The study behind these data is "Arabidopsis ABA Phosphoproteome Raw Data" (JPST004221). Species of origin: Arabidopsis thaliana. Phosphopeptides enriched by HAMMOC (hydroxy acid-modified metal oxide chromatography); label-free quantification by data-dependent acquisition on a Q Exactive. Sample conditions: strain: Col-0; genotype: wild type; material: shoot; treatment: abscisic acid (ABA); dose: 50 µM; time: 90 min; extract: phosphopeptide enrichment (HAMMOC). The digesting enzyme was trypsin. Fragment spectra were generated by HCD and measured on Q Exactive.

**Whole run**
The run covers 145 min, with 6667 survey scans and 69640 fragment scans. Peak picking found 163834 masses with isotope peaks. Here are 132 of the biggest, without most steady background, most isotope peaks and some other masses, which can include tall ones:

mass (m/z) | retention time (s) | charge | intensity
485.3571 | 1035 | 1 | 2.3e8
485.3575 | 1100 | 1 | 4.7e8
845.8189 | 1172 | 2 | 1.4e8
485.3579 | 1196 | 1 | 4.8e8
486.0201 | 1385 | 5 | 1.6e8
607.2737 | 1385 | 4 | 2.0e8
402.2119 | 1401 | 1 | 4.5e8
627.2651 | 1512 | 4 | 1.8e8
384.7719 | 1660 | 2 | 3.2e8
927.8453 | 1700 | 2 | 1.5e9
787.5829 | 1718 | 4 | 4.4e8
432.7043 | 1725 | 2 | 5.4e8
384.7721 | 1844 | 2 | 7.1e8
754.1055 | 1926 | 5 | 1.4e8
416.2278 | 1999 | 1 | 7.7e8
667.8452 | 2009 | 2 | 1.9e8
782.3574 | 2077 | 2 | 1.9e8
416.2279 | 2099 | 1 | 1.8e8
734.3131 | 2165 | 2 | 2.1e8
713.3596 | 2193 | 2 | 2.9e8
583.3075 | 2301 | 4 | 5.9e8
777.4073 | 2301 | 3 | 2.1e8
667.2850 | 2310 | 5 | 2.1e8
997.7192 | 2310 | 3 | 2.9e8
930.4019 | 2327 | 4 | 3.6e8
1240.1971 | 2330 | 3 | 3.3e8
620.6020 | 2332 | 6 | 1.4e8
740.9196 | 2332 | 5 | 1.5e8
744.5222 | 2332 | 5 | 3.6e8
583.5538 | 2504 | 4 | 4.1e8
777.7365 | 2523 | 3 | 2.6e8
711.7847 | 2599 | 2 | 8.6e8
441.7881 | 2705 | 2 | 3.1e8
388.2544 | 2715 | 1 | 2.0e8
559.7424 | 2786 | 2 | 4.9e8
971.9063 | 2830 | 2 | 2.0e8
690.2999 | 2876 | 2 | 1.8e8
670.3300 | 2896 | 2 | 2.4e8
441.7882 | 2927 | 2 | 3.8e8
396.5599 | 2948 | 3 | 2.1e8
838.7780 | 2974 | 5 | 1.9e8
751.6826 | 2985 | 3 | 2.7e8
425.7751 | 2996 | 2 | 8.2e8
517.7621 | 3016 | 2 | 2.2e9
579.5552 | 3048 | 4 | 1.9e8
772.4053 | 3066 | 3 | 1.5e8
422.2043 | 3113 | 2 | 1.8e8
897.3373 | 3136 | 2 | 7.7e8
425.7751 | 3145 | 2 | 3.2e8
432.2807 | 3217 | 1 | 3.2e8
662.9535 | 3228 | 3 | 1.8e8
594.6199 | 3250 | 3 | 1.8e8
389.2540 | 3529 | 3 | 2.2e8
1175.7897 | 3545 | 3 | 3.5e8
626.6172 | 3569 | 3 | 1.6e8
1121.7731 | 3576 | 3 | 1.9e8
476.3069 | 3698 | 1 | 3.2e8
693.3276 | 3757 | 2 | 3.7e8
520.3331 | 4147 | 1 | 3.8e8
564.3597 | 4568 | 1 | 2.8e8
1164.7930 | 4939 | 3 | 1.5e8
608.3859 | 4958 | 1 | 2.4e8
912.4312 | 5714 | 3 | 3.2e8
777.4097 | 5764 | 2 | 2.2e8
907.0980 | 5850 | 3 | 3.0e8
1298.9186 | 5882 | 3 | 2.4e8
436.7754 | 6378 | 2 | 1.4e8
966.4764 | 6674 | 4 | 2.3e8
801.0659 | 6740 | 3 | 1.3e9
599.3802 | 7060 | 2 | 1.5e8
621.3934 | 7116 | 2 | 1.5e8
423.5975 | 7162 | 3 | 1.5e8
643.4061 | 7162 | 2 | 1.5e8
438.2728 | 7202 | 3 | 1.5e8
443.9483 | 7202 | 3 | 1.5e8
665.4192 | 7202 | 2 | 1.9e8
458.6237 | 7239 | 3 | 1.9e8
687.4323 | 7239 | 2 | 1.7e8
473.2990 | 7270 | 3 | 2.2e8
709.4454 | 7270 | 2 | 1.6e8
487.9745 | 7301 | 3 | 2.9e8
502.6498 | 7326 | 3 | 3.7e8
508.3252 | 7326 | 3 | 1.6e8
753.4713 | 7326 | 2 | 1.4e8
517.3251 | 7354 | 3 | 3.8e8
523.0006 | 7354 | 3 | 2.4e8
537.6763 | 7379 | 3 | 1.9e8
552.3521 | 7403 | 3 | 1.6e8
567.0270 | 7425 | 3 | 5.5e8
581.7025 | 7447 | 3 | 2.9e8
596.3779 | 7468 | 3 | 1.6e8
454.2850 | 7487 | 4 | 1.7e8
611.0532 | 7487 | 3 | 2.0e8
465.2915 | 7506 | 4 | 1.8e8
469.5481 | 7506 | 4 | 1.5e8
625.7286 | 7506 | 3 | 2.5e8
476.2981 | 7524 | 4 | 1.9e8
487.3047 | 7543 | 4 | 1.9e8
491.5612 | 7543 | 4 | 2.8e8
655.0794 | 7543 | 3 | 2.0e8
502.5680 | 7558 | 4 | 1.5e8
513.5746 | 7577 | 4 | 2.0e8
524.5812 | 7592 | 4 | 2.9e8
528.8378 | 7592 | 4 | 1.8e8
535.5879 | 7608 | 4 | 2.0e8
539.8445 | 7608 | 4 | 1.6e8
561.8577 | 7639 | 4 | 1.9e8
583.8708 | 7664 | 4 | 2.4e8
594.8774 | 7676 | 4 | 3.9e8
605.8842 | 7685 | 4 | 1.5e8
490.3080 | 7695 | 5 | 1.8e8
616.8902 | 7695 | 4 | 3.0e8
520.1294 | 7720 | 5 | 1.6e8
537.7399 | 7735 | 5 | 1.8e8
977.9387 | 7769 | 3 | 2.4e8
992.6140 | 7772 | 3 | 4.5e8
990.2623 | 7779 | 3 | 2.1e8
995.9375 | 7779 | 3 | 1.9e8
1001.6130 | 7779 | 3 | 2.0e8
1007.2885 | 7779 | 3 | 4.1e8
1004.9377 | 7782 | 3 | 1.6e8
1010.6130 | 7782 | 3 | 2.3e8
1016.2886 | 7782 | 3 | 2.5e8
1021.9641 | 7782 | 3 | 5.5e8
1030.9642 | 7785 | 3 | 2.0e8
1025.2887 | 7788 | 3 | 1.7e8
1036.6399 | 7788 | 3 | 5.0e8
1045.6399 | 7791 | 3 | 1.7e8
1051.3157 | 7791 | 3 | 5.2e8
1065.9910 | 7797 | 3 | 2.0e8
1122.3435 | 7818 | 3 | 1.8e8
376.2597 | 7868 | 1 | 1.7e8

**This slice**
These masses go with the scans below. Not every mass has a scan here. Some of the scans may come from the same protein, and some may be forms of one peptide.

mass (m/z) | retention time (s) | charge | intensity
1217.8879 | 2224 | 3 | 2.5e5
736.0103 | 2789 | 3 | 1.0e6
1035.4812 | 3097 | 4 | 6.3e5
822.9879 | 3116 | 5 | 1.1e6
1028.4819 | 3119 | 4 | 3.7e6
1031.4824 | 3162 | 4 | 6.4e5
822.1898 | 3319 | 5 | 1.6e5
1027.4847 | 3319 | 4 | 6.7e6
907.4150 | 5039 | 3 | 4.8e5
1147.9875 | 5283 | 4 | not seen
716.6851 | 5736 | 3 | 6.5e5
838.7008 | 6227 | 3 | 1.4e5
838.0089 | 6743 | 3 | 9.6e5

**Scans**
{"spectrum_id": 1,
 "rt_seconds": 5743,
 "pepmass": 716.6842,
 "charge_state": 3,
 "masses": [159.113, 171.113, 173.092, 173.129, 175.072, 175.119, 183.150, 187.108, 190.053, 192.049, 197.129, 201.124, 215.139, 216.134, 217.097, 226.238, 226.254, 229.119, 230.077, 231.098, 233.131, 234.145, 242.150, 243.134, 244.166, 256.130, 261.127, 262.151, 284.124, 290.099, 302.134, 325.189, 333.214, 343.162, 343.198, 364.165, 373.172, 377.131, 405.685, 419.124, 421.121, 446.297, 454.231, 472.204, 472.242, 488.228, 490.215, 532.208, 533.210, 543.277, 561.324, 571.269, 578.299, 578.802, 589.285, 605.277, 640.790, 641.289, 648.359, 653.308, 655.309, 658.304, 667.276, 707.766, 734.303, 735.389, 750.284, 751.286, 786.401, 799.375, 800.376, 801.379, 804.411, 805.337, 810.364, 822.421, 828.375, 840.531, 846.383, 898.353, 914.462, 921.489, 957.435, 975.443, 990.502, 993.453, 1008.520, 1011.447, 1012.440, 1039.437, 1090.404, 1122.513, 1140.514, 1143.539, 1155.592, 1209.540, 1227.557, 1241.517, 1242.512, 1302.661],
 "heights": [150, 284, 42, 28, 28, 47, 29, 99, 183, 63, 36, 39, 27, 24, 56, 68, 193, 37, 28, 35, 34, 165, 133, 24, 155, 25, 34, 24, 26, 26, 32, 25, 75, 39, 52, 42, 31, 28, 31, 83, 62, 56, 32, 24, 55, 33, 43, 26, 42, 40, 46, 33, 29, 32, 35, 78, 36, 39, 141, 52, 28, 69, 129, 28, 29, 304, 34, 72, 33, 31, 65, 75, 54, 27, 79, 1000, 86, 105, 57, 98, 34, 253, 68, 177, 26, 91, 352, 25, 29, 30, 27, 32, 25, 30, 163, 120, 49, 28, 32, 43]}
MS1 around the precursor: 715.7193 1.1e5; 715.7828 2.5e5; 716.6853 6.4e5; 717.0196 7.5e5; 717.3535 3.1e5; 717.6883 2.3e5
Candidate: AVATEADSTFFSVSSSDLVSK
How sure: high, 99%
Alternative assignments: -
Protein: Protein SUPPRESSOR OF K(+) TRANSPORT GROWTH DEFECT 1 (SKD1, Q9ZNT0)
Annotation: {"y2+": 234.145, "y3+": 333.214, "y4+": 446.297, "y5+": 561.324, "y6+": 648.359, "y7+": 735.389, "y8+": 822.421, "y9+": 921.489, "y10+": 1008.520, "y11+": 1155.592, "y11++": 578.299, "y12+": 1302.661, "b2+": 171.113, "b3+": 242.150, "b4+": 343.198, "b5+": 472.242, "b6+": 543.277, "b7+": 658.304, "b9+": 846.383, "b10+": 993.453, "b11+": 1140.514, "b12+": 1227.557, "y2-H2O+": 216.134, "y4-NH3++": 215.139, "y8-H2O+": 804.411, "y10-H2O+": 990.502, "b4-H2O+": 325.189, "b5-H2O+": 454.231, "b9-H2O+": 828.375, "b10-H2O+": 975.443, "b11-H2O+": 1122.513, "b12-H2O+": 1209.540, "int SV-CO": 159.113, "int AT": 173.092, "int SS": 175.072, "int SV": 187.108, "int DL-CO": 201.124, "int DL": 229.119, "int TE": 231.098, "int ATE-H2O": 284.124, "int SSD": 290.099, "int ATE": 302.134, "int ATEA": 373.172, "int SSSD": 377.131, "y11++ 13C": 578.802}

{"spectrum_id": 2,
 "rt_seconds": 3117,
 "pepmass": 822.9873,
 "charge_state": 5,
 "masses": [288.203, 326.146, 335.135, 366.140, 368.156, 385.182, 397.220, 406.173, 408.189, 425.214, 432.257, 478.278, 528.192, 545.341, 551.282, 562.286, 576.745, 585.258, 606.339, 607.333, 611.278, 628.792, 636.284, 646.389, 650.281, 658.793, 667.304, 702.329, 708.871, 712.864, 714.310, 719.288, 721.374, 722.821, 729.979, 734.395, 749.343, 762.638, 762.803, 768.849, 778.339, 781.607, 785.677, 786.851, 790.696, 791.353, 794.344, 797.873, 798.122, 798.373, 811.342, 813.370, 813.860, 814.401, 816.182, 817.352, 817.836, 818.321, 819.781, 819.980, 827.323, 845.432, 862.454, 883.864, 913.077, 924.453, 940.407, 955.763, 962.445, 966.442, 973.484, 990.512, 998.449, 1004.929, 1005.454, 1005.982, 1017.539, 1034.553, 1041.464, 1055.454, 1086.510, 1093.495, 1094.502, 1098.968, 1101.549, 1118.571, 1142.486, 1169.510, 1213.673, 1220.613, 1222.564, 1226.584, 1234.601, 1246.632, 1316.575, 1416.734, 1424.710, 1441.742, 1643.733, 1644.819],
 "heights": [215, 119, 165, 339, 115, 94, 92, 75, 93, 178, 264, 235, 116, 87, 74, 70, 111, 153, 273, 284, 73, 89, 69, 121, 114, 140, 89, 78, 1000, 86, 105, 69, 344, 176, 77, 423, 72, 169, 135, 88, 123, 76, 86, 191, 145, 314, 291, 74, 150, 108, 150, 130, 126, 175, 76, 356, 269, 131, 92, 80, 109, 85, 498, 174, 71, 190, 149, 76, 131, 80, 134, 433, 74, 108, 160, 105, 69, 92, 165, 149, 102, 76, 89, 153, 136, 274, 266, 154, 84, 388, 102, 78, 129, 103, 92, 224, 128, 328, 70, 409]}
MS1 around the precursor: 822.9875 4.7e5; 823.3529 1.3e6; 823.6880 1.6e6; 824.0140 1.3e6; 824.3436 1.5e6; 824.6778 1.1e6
Candidate: GNYAQNHQQQFQQAPSQPHQYQQQQQQQQQW(+3.99)LR
How sure: fairly high, 90%
Alternative assignments: -
Protein: DEAD-box ATP-dependent RNA helicase 8 (RH8, Q8RXK6)
Annotation: {"y2+": 288.203, "y3+": 478.278, "y4+": 606.339, "y5+": 734.395, "y6+": 862.454, "y7+": 990.512, "y8+": 1118.571, "y9+": 1246.632, "y19++": 1234.601, "b3+": 335.135, "b4+": 406.173, "b10+": 1169.510, "b10++": 585.258, "b11+": 1316.575, "b11++": 658.793, "b12++": 722.821, "b13++": 786.851, "b14+": 1643.733, "b23+++": 913.077, "b24+++": 955.763, "b25+++": 998.449, "y6-NH3+": 845.432, "y7-NH3+": 973.484, "y8-NH3+": 1101.549, "b10-NH3++": 576.745, "b11-NH3++": 650.281, "b12-NH3++": 714.310, "b13-NH3++": 778.339, "b14-H2O++": 813.370, "b14-NH3++": 813.860, "int QQQ": 385.182, "int QQAP": 425.214}

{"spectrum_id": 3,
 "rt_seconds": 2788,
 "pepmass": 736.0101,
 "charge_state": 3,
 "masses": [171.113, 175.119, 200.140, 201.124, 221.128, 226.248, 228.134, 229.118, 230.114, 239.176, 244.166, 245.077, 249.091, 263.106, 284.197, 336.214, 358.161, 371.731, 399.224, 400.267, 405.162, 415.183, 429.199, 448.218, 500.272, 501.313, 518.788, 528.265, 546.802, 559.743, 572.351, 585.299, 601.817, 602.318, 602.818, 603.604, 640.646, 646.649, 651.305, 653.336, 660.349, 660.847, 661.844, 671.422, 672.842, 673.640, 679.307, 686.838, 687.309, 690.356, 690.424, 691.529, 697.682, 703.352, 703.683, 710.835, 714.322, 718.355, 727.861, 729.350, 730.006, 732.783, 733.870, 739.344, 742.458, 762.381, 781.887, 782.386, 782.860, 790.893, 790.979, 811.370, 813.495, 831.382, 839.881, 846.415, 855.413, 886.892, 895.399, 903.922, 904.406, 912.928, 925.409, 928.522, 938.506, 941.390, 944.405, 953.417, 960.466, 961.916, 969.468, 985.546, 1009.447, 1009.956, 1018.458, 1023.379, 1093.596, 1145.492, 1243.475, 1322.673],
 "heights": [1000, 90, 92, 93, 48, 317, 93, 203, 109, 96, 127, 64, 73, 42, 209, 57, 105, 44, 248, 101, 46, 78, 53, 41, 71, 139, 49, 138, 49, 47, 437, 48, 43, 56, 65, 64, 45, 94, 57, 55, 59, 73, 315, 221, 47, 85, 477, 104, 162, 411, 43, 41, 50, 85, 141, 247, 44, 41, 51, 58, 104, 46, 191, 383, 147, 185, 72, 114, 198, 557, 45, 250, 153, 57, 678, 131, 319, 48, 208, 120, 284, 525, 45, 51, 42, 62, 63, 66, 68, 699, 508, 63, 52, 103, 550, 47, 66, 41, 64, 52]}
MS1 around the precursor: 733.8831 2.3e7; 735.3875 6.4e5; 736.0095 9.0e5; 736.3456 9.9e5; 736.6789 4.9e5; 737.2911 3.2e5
Candidate: AVLDEGGSGPGS(+79.97)NGDAAVATRPK
How sure: high, 99%
Alternative assignments: -
Protein: Protein SUPPRESSOR OF K(+) TRANSPORT GROWTH DEFECT 1 (SKD1, Q9ZNT0)
Annotation: {"y2+": 244.166, "y3+": 400.267, "y4+": 501.313, "y5+": 572.351, "y6+": 671.422, "y6++": 336.214, "y7+": 742.458, "y7++": 371.731, "y8+": 813.495, "y9+": 928.522, "y10+": 985.546, "y14++": 710.835, "y15++": 739.344, "y16++": 782.860, "y17++": 811.370, "y18++": 839.881, "y19++": 904.406, "y20++": 961.916, "y21++": 1018.458, "y21+++": 679.307, "b2+": 171.113, "b3+": 284.197, "b4+": 399.224, "b5+": 528.265, "y14-H3PO4+": 1322.673, "y14-H3PO4++": 661.844, "y15-H3PO4++": 690.356, "y16-H3PO4++": 733.870, "y17-H3PO4++": 762.381, "y18-H3PO4++": 790.893, "y19-H3PO4++": 855.413, "y19-H2O++": 895.399, "y20-H3PO4++": 912.928, "y21-H3PO4++": 969.468, "a5+": 500.272, "prec-H3PO4+++": 703.352, "prec-H2O+++": 730.006, "int LD-CO": 201.124, "int LD": 229.118, "int DE": 245.077, "int LDE": 358.161, "int LDEG": 415.183, "prec-H3PO4+++ 13C": 703.683}

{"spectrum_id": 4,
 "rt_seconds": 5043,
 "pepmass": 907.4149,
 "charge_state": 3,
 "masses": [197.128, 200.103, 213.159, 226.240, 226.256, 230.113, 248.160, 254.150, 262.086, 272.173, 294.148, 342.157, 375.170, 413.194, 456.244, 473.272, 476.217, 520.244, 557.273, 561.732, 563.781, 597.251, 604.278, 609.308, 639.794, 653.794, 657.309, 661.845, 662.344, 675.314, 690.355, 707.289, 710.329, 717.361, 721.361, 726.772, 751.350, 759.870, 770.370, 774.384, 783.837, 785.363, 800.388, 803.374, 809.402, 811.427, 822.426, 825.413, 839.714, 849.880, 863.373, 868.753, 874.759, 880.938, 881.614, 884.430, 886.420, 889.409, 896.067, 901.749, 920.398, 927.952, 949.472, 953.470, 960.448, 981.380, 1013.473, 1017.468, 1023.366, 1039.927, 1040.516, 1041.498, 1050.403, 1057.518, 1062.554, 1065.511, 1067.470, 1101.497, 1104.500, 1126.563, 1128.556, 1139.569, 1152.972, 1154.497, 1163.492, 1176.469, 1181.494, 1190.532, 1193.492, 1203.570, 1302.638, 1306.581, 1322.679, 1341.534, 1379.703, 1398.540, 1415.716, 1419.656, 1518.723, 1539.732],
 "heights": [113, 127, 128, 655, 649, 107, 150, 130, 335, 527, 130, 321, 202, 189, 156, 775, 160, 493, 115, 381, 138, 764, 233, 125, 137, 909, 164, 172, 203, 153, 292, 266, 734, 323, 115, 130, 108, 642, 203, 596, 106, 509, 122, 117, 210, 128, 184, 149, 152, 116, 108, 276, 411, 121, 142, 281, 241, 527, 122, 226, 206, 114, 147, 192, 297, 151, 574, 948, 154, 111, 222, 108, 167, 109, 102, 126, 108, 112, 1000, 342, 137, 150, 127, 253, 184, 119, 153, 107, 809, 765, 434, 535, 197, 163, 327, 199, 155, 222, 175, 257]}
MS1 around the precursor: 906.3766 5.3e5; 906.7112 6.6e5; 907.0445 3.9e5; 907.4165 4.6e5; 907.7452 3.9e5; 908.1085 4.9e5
Candidate: GFHAS(+79.97)SSINSLC(+57.02)GPVIEVGAHPEM(+15.99)K
How sure: low, 60%
Alternative assignments: GFHASS(+79.97)SINSLC(+57.02)GPVIEVGAHPEM(+15.99)K - very low, 25%; GFHASSS(+79.97)INSLC(+57.02)GPVIEVGAHPEM(+15.99)K - very low, 15%
These differ only in where the modification sits.
Protein: E3 ubiquitin-protein ligase KEG (KEG, Q9FY48)
Annotation (best match): {"y2+": 294.148, "y4+": 520.244, "y5+": 657.309, "y7+": 785.363, "y8+": 884.430, "y9+": 1013.473, "y10+": 1126.563, "y10++": 563.781, "y12+": 1322.679, "y12++": 661.845, "y13+": 1379.703, "y13++": 690.355, "y14+": 1539.732, "y14++": 770.370, "b3+": 342.157, "b4+": 413.194, "b9+": 981.380, "b11+": 1181.494, "b12+": 1341.534, "b13+": 1398.540, "y4-CH4SO+": 456.244, "y6-H2O+": 710.329, "y7-CH4SO+": 721.361, "y9-CH4SO+": 949.472, "y10-CH4SO+": 1062.554, "b10-H2O+": 1050.403, "b11-H2O+": 1163.492, "prec-H3PO4+++": 874.759, "int GPV": 254.150, "y12++ 13C": 662.344}

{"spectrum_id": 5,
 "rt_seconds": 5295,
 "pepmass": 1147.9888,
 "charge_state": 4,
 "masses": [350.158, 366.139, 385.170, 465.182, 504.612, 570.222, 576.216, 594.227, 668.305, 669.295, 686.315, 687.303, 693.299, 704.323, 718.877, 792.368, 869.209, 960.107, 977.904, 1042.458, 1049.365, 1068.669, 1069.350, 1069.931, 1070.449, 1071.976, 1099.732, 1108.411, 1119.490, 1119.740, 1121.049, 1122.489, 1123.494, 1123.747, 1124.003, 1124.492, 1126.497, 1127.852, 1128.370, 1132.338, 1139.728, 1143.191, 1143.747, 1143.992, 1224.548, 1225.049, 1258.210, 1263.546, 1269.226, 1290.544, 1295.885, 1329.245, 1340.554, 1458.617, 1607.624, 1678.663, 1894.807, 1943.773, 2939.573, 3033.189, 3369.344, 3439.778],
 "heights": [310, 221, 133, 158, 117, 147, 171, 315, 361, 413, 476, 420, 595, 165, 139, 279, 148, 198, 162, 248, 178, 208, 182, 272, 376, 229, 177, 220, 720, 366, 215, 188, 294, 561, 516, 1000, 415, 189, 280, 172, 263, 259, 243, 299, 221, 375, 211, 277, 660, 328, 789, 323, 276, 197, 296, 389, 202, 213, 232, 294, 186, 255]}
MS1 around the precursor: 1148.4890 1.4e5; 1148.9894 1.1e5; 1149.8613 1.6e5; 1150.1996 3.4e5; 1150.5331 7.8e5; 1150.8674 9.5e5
Candidate: no peptide assigned

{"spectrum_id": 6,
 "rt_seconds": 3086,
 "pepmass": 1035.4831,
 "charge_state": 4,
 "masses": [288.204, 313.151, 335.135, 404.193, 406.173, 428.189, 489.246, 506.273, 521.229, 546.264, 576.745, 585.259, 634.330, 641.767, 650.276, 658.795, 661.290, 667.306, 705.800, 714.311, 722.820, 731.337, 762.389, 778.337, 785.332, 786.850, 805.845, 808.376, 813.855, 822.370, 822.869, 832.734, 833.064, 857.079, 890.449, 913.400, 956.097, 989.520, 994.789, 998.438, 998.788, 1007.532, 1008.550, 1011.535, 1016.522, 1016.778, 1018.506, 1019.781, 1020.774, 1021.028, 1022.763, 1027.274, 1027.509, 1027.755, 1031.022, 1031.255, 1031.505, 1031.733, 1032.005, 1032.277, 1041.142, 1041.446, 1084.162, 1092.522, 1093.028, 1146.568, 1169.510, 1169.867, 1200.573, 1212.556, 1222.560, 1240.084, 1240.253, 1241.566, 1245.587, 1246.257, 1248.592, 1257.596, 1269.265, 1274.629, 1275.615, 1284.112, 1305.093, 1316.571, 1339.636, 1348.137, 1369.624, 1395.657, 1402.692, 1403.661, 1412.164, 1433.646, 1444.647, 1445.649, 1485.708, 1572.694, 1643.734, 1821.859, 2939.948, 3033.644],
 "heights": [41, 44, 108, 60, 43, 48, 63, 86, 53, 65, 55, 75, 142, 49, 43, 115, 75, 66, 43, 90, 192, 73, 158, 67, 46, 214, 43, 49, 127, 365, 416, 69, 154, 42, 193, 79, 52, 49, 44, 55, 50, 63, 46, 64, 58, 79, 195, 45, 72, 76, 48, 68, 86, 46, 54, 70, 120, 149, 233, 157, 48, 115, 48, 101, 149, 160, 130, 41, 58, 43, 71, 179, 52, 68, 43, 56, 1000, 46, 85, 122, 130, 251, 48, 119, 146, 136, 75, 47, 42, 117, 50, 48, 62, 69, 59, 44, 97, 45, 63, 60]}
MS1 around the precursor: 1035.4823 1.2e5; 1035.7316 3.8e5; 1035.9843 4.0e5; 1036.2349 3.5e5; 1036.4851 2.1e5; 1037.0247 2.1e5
Compared with scan 2, the neutral mass is about 28.00 Da heavier. Recurring here: scan 2's b10+, b10++, b11+, b11++, b12++, b13++, b14+ and y2+. Shifted by that mass: that scan's y3+ to 506.273, y4+ to 634.330, y5+ to 762.389, y6+ to 890.449, y7+ to 1018.506.
Candidate: GNYAQNHQQQFQQAPSQPHQYQQQQQQQQQW(+31.99)LR
How sure: fairly high, 90%
Alternative assignments: -
Protein: DEAD-box ATP-dependent RNA helicase 8 (RH8, Q8RXK6)
Annotation: {"y2+": 288.204, "y3+": 506.273, "y4+": 634.330, "y5+": 762.389, "y6+": 890.449, "y7+": 1018.506, "y8+": 1146.568, "y9+": 1274.629, "y10+": 1402.692, "y13+": 1821.859, "y16++": 1092.522, "y19++": 1248.592, "y19+++": 832.734, "y20++": 1284.112, "y21++": 1348.137, "y22++": 1412.164, "y23++": 1485.708, "b3+": 335.135, "b4+": 406.173, "b7+": 785.332, "b8+": 913.400, "b9+": 1041.446, "b9++": 521.229, "b10+": 1169.510, "b10++": 585.259, "b11+": 1316.571, "b11++": 658.795, "b12+": 1444.647, "b12++": 722.820, "b13+": 1572.694, "b13++": 786.850, "b14+": 1643.734, "b14++": 822.370, "b22++": 1305.093, "b26+++": 1041.142, "y3-NH3+": 489.246, "y9-NH3+": 1257.596, "y19-NH3++": 1240.084, "y20-NH3++": 1275.615, "y21-NH3++": 1339.636, "y22-NH3++": 1403.661, "b10-NH3++": 576.745, "b11-NH3++": 650.276, "b12-NH3++": 714.311, "b13-NH3++": 778.337, "b14-NH3++": 813.855, "int PSQ": 313.151, "int QQF": 404.193, "b14++ 13C": 822.869, "y19+++ 13C": 833.064, "y16++ 13C": 1093.028, "b12+ 13C": 1445.649}

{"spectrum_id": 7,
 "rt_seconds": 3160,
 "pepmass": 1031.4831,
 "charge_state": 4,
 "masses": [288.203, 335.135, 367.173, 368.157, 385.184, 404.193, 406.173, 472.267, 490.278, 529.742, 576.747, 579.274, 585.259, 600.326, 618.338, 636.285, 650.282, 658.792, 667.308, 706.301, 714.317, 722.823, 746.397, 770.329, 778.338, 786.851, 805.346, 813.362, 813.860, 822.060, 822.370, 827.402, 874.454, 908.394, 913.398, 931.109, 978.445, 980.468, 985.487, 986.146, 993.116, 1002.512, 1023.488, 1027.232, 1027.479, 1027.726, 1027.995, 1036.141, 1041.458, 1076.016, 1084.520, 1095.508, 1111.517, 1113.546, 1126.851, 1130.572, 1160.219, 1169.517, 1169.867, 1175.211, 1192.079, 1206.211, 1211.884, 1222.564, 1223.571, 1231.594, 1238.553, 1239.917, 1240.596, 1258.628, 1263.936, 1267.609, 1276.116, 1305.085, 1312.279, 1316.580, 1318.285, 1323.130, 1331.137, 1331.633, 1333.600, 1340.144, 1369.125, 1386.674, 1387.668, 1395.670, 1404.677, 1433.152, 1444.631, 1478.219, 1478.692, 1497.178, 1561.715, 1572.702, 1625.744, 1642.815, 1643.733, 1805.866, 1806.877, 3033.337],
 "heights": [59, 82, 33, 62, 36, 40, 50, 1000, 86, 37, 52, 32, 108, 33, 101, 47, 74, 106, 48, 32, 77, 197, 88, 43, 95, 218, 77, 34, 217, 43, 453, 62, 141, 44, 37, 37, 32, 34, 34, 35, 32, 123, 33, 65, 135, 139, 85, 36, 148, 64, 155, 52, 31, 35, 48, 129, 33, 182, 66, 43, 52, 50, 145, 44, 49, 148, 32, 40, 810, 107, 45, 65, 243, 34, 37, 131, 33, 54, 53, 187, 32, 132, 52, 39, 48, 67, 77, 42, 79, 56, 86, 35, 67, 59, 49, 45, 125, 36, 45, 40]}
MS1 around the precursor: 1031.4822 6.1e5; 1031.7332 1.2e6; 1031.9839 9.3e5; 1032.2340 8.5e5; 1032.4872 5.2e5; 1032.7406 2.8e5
Against scan 2, this peptide measures about 12.00 Da heavier. Shared peaks include that scan's b10+, b10++, b11+, b11++, b12++, b13++, b14+ and y2+. Moved by the same mass: that scan's y3+ to 490.278, y4+ to 618.338, y5+ to 746.397, y6+ to 874.454, y7+ to 1002.512.
Candidate: GNYAQNHQQQFQQAPSQPHQYQQQQQQQQQW(+15.99)LR
How sure: fairly high, 90%
Alternative assignments: -
Protein: DEAD-box ATP-dependent RNA helicase 8 (RH8, Q8RXK6)
Annotation: {"y2+": 288.203, "y3+": 490.278, "y4+": 618.338, "y5+": 746.397, "y6+": 874.454, "y7+": 1002.512, "y8+": 1130.572, "y9+": 1258.628, "y10+": 1386.674, "y12+": 1642.815, "y13+": 1805.866, "y16++": 1084.520, "y18++": 1192.079, "y19++": 1240.596, "y19+++": 827.402, "y20++": 1276.116, "y21++": 1340.144, "y23+++": 985.487, "y26+++": 1113.546, "y29+++": 1239.917, "b3+": 335.135, "b4+": 406.173, "b8+": 913.398, "b9+": 1041.458, "b10+": 1169.517, "b10++": 585.259, "b11+": 1316.580, "b11++": 658.792, "b12+": 1444.631, "b12++": 722.823, "b13+": 1572.702, "b13++": 786.851, "b14+": 1643.733, "b14++": 822.370, "b17++": 978.445, "b19++": 1095.508, "b22++": 1305.085, "b23++": 1369.125, "b24++": 1433.152, "b25++": 1497.178, "b30+++": 1211.884, "y3-H2O+": 472.267, "y4-H2O+": 600.326, "y15-NH3++": 1027.479, "y16-NH3++": 1076.016, "y19-H2O++": 1231.594, "y20-NH3++": 1267.609, "y21-H2O++": 1331.137, "y21-NH3++": 1331.633, "y22-NH3++": 1395.670, "b10-NH3++": 576.747, "b11-NH3++": 650.282, "b12-NH3++": 714.317, "b13-NH3++": 778.338, "b14-H2O++": 813.362, "b14-NH3++": 813.860, "prec-NH3++++": 1027.232, "int QQQ": 385.184, "int QQF": 404.193, "y10+ 13C": 1387.668, "y13+ 13C": 1806.877}

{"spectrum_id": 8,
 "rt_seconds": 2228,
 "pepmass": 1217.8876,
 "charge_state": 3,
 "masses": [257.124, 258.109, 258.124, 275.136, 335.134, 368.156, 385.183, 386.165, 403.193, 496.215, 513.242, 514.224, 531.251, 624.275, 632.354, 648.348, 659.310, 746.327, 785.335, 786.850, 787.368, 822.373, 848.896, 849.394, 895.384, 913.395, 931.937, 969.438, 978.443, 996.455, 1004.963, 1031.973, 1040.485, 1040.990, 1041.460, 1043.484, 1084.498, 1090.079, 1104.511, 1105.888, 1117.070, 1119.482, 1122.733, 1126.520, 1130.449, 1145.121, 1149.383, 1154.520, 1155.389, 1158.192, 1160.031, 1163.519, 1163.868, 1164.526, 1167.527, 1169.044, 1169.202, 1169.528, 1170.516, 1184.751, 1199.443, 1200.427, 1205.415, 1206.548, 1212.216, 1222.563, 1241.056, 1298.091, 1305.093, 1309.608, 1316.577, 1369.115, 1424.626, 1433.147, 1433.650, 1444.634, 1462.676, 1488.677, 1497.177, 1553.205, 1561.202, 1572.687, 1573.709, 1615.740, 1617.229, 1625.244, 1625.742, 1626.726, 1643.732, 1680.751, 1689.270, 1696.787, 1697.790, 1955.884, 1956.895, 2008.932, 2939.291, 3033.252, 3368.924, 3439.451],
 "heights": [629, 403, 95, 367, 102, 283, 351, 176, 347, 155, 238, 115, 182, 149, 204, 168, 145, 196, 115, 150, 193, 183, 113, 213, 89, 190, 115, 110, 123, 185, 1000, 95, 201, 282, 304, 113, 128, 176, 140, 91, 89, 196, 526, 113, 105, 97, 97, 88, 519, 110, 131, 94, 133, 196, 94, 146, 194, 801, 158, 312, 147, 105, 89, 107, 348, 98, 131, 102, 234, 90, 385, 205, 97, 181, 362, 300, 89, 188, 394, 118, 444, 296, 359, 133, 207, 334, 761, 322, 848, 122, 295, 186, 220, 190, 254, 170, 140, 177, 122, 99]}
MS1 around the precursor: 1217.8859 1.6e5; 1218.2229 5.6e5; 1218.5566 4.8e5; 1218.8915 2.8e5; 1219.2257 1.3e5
Relative to scan 2, the neutral mass is about 459.26 Da lighter. The peaks in common include scan 2's b3+, b10+, b11+, b13++ and b14+. Shifted by that mass: that scan's y5+ to 275.136 (y2+ here), y6+ to 403.193 (y3+ here), y7+ to 531.251 (y4+ here), y8+ to 659.310 (y5+ here), y9+ to 787.368 (y6+ here).
Candidate: GNYAQNHQQQFQQAPSQPHQYQQQQQQQQQ
How sure: high, 99%
Alternative assignments: -
Protein: DEAD-box ATP-dependent RNA helicase 8 (RH8, Q8RXK6)
Annotation: {"y2+": 275.136, "y3+": 403.193, "y4+": 531.251, "y5+": 659.310, "y6+": 787.368, "y8+": 1043.484, "y11+": 1462.676, "y13+": 1696.787, "y13++": 848.896, "y16+": 2008.932, "y16++": 1004.963, "y17++": 1040.485, "y18++": 1104.511, "b3+": 335.134, "b7+": 785.335, "b8+": 913.395, "b9+": 1041.460, "b10+": 1169.528, "b11+": 1316.577, "b12+": 1444.634, "b13+": 1572.687, "b13++": 786.850, "b14+": 1643.732, "b14++": 822.373, "b17+": 1955.884, "b17++": 978.443, "b21++": 1241.056, "b22++": 1305.093, "b23++": 1369.115, "b24++": 1433.147, "b25++": 1497.177, "b26++": 1561.202, "b27++": 1625.244, "b28++": 1689.270, "y2-H2O+": 257.124, "y2-NH3+": 258.109, "y3-H2O+": 385.183, "y3-NH3+": 386.165, "y4-H2O+": 513.242, "y4-NH3+": 514.224, "y9-NH3+": 1154.520, "y16-NH3++": 996.455, "y17-NH3++": 1031.973, "y19-NH3++": 1160.031, "b8-H2O+": 895.384, "b14-H2O+": 1625.742, "b14-NH3+": 1626.726, "b17-H2O++": 969.438, "b24-NH3++": 1424.626, "b25-NH3++": 1488.677, "b28-NH3++": 1680.751, "a14+": 1615.740, "prec-NH3+++": 1212.216, "y13++ 13C": 849.394, "y17++ 13C": 1040.990, "b24++ 13C": 1433.650, "y13+ 13C": 1697.790, "b17+ 13C": 1956.895}

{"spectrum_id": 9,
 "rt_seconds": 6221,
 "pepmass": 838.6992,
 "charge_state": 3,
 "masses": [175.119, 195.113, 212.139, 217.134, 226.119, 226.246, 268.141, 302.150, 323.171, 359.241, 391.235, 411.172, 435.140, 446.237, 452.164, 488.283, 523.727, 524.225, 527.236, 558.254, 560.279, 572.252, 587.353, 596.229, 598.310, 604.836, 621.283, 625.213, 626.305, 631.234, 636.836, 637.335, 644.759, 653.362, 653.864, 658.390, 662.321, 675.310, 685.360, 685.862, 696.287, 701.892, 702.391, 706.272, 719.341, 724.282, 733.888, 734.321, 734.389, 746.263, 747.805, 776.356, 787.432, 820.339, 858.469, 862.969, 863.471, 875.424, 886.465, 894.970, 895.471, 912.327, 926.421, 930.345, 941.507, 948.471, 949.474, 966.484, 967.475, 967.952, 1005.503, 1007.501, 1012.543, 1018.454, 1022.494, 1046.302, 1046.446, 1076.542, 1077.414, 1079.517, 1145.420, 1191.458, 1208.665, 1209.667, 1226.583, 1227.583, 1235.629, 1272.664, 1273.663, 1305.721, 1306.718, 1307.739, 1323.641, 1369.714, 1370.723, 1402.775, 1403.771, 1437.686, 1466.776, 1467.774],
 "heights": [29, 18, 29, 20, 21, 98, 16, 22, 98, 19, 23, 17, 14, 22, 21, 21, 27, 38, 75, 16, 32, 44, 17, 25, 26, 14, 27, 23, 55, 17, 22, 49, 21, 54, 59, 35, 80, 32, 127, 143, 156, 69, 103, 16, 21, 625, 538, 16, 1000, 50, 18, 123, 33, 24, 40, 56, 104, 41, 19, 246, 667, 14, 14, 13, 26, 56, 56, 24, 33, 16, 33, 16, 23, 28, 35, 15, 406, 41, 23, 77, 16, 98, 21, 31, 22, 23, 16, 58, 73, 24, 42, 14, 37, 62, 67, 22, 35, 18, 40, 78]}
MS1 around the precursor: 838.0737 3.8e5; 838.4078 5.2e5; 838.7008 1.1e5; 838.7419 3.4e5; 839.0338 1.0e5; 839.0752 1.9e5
Candidate: N(+0.98)DRDEDPSFNPFGFVTDNPSSR
How sure: fairly high, 85%
Alternative assignments: -
Protein: hypothetical protein (At1g52510, A0A178W824)
Annotation: {"y1+": 175.119, "y4+": 446.237, "y5+": 560.279, "y6+": 675.310, "y7+": 776.356, "y8+": 875.424, "y9+": 1022.494, "y10+": 1079.517, "y11+": 1226.583, "y12+": 1323.641, "y12++": 662.321, "y13+": 1437.686, "y13++": 719.341, "b5+": 631.234, "b6+": 746.263, "b8+": 930.345, "b9+": 1077.414, "b10+": 1191.458, "b10++": 596.229, "b11++": 644.759, "b14++": 820.339, "b8-H2O+": 912.327, "y11+ 13C": 1227.583}

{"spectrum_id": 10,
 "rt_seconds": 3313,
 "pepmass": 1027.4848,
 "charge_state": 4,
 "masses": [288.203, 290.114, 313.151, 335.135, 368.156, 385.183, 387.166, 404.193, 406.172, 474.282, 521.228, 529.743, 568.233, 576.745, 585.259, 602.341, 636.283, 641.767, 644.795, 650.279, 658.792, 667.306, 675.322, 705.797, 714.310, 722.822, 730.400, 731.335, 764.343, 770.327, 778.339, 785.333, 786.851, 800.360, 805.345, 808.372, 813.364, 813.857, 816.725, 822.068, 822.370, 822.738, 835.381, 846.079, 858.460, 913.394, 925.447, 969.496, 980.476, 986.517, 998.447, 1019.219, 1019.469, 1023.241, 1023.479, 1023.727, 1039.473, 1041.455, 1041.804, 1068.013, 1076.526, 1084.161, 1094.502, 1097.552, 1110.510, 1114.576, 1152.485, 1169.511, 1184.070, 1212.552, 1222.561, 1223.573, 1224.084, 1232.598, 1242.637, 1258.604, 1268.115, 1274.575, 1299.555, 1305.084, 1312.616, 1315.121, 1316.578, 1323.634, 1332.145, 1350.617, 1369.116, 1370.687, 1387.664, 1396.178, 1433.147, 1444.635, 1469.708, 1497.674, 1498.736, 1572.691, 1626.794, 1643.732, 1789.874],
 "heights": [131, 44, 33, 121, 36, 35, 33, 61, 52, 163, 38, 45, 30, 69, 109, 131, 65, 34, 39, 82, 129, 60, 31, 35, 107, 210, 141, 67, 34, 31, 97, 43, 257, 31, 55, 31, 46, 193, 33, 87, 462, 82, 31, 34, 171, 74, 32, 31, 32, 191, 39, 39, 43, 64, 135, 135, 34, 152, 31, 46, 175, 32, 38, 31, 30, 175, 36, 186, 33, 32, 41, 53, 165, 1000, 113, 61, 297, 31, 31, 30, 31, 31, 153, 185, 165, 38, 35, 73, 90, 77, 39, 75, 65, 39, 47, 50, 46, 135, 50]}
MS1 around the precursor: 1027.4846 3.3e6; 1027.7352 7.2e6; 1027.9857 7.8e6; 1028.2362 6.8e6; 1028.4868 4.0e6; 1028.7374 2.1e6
Compared with scan 2, this peptide measures about 3.99 Da lighter. The peaks in common include scan 2's b10++, b11+, b11++, b12++, b13++, b14+, b25+++ and y2+. Moved by the same mass: that scan's y3+ to 474.282, y4+ to 602.341, y5+ to 730.400, y6+ to 858.460, y7+ to 986.517.
Candidate: GNYAQNHQQQFQQAPSQPHQYQQQQQQQQQWLR
How sure: high, 99%
Alternative assignments: -
Protein: DEAD-box ATP-dependent RNA helicase 8 (RH8, Q8RXK6)
Annotation: {"y2+": 288.203, "y3+": 474.282, "y4+": 602.341, "y5+": 730.400, "y6+": 858.460, "y7+": 986.517, "y8+": 1114.576, "y9+": 1242.637, "y10+": 1370.687, "y13+": 1789.874, "y16++": 1076.526, "y18++": 1184.070, "y19++": 1232.598, "y19+++": 822.068, "y20++": 1268.115, "y21++": 1332.145, "y22++": 1396.178, "y23++": 1469.708, "y31+++": 1312.616, "b3+": 335.135, "b4+": 406.172, "b7+": 785.333, "b8+": 913.394, "b9+": 1041.455, "b9++": 521.228, "b10+": 1169.511, "b10++": 585.259, "b11+": 1316.578, "b11++": 658.792, "b12+": 1444.635, "b12++": 722.822, "b13+": 1572.691, "b13++": 786.851, "b14+": 1643.732, "b14++": 822.370, "b22++": 1305.084, "b23++": 1369.116, "b24++": 1433.147, "b25+++": 998.447, "y7-NH3+": 969.496, "y8-NH3+": 1097.552, "y16-NH3++": 1068.013, "y19-NH3++": 1224.084, "y21-NH3++": 1323.634, "y22-NH3++": 1387.664, "b10-NH3+": 1152.485, "b10-NH3++": 576.745, "b11-NH3+": 1299.555, "b11-NH3++": 650.279, "b12-NH3++": 714.310, "b13-NH3++": 778.339, "b14-H2O++": 813.364, "b14-NH3++": 813.857, "int PSQ": 313.151, "int QQQ": 385.183, "int QQF": 404.193, "int PSQPHQ": 675.322}

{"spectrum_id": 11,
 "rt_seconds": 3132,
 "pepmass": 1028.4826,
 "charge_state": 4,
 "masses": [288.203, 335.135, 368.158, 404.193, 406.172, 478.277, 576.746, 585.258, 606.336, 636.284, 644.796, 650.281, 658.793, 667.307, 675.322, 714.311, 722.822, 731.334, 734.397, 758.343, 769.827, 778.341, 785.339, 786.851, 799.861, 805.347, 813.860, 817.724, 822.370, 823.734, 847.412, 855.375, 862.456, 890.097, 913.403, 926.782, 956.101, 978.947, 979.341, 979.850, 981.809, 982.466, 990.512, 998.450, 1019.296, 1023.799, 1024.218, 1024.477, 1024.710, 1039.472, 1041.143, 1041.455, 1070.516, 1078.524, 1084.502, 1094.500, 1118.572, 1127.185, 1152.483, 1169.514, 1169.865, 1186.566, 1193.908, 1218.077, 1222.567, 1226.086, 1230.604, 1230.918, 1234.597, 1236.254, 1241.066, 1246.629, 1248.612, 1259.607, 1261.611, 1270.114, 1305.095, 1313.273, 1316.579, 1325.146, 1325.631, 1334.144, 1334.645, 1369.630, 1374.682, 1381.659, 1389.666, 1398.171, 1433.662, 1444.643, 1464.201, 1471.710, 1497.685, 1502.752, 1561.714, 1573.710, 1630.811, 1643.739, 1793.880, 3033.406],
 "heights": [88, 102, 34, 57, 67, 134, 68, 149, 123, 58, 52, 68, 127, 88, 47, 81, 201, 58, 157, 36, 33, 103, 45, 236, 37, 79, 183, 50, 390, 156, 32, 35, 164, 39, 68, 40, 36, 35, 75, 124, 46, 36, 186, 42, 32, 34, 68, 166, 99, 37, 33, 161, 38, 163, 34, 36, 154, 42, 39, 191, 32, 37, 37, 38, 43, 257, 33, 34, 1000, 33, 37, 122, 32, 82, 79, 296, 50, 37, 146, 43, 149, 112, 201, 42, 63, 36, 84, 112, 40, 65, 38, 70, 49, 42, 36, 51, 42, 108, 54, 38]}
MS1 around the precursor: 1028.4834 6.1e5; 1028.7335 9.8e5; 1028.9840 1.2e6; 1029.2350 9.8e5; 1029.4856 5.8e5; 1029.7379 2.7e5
The same neutral mass as scan 2, at another charge and at about the same time. The peaks in common include scan 2's y3+, y4+, y5+, y6+, y7+, y8+, y9+ and y19++.
Candidate: GNYAQNHQQQFQQAPSQPHQYQQQQQQQQQW(+3.99)LR
How sure: fairly high, 90%
Alternative assignments: -
Protein: DEAD-box ATP-dependent RNA helicase 8 (RH8, Q8RXK6)
Annotation: {"y2+": 288.203, "y3+": 478.277, "y4+": 606.336, "y5+": 734.397, "y6+": 862.456, "y7+": 990.512, "y8+": 1118.572, "y9+": 1246.629, "y10+": 1374.682, "y11+": 1502.752, "y12+": 1630.811, "y13+": 1793.880, "y16++": 1078.524, "y19++": 1234.597, "y20++": 1270.114, "y21++": 1334.144, "y22++": 1398.171, "y23++": 1471.710, "y30+++": 1259.607, "b3+": 335.135, "b4+": 406.172, "b7+": 785.339, "b8+": 913.403, "b9+": 1041.455, "b10+": 1169.514, "b10++": 585.258, "b11+": 1316.579, "b11++": 658.793, "b12+": 1444.643, "b12++": 722.822, "b13++": 786.851, "b14+": 1643.739, "b14++": 822.370, "b21++": 1241.066, "b22++": 1305.095, "b25+++": 998.450, "b26+++": 1041.143, "y19-NH3++": 1226.086, "y20-NH3++": 1261.611, "y21-H2O++": 1325.146, "y21-NH3++": 1325.631, "y22-NH3++": 1389.666, "b10-NH3+": 1152.483, "b10-NH3++": 576.746, "b11-NH3++": 650.281, "b12-NH3++": 714.311, "b13-NH3++": 778.341, "b14-NH3++": 813.860, "prec-NH3++++": 1024.218, "int QQF": 404.193, "int PSQPHQ": 675.322, "prec-NH3++++ 13C": 1024.477, "y21++ 13C": 1334.645}

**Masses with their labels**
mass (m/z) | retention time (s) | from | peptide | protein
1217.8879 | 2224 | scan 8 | GNYAQNHQQQFQQAPSQPHQYQQQQQQQQQ | RH8
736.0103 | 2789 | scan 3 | AVLDEGGSGPGS(+79.97)NGDAAVATRPK | SKD1
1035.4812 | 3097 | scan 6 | GNYAQNHQQQFQQAPSQPHQYQQQQQQQQQW(+31.99)LR | RH8
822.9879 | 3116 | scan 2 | GNYAQNHQQQFQQAPSQPHQYQQQQQQQQQW(+3.99)LR | RH8
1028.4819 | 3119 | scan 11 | GNYAQNHQQQFQQAPSQPHQYQQQQQQQQQW(+3.99)LR | RH8
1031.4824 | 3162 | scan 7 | GNYAQNHQQQFQQAPSQPHQYQQQQQQQQQW(+15.99)LR | RH8
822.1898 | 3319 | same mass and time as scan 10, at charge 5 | GNYAQNHQQQFQQAPSQPHQYQQQQQQQQQWLR | RH8
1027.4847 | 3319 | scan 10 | GNYAQNHQQQFQQAPSQPHQYQQQQQQQQQWLR | RH8
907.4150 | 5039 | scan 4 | GFHAS(+79.97)SSINSLC(+57.02)GPVIEVGAHPEM(+15.99)K (site uncertain) | KEG
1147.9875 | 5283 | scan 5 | not assigned | -
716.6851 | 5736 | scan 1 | AVATEADSTFFSVSSSDLVSK | SKD1
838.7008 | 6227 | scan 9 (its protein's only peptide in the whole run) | N(+0.98)DRDEDPSFNPFGFVTDNPSSR | hypothetical protein (A0A178W824) (rests on one peptide)
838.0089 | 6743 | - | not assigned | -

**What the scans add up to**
- Scans 1 and 3: 2 peptides of Protein SUPPRESSOR OF K(+) TRANSPORT GROWTH DEFECT 1 (SKD1, Q9ZNT0). These scans cover residues 71-93 and 184-204 of its 435 residues.
- Scans 2, 6, 7, 8, 10 and 11: 2 peptides of DEAD-box ATP-dependent RNA helicase 8 (RH8, Q8RXK6). These scans cover residues 42-74 of its 505 residues.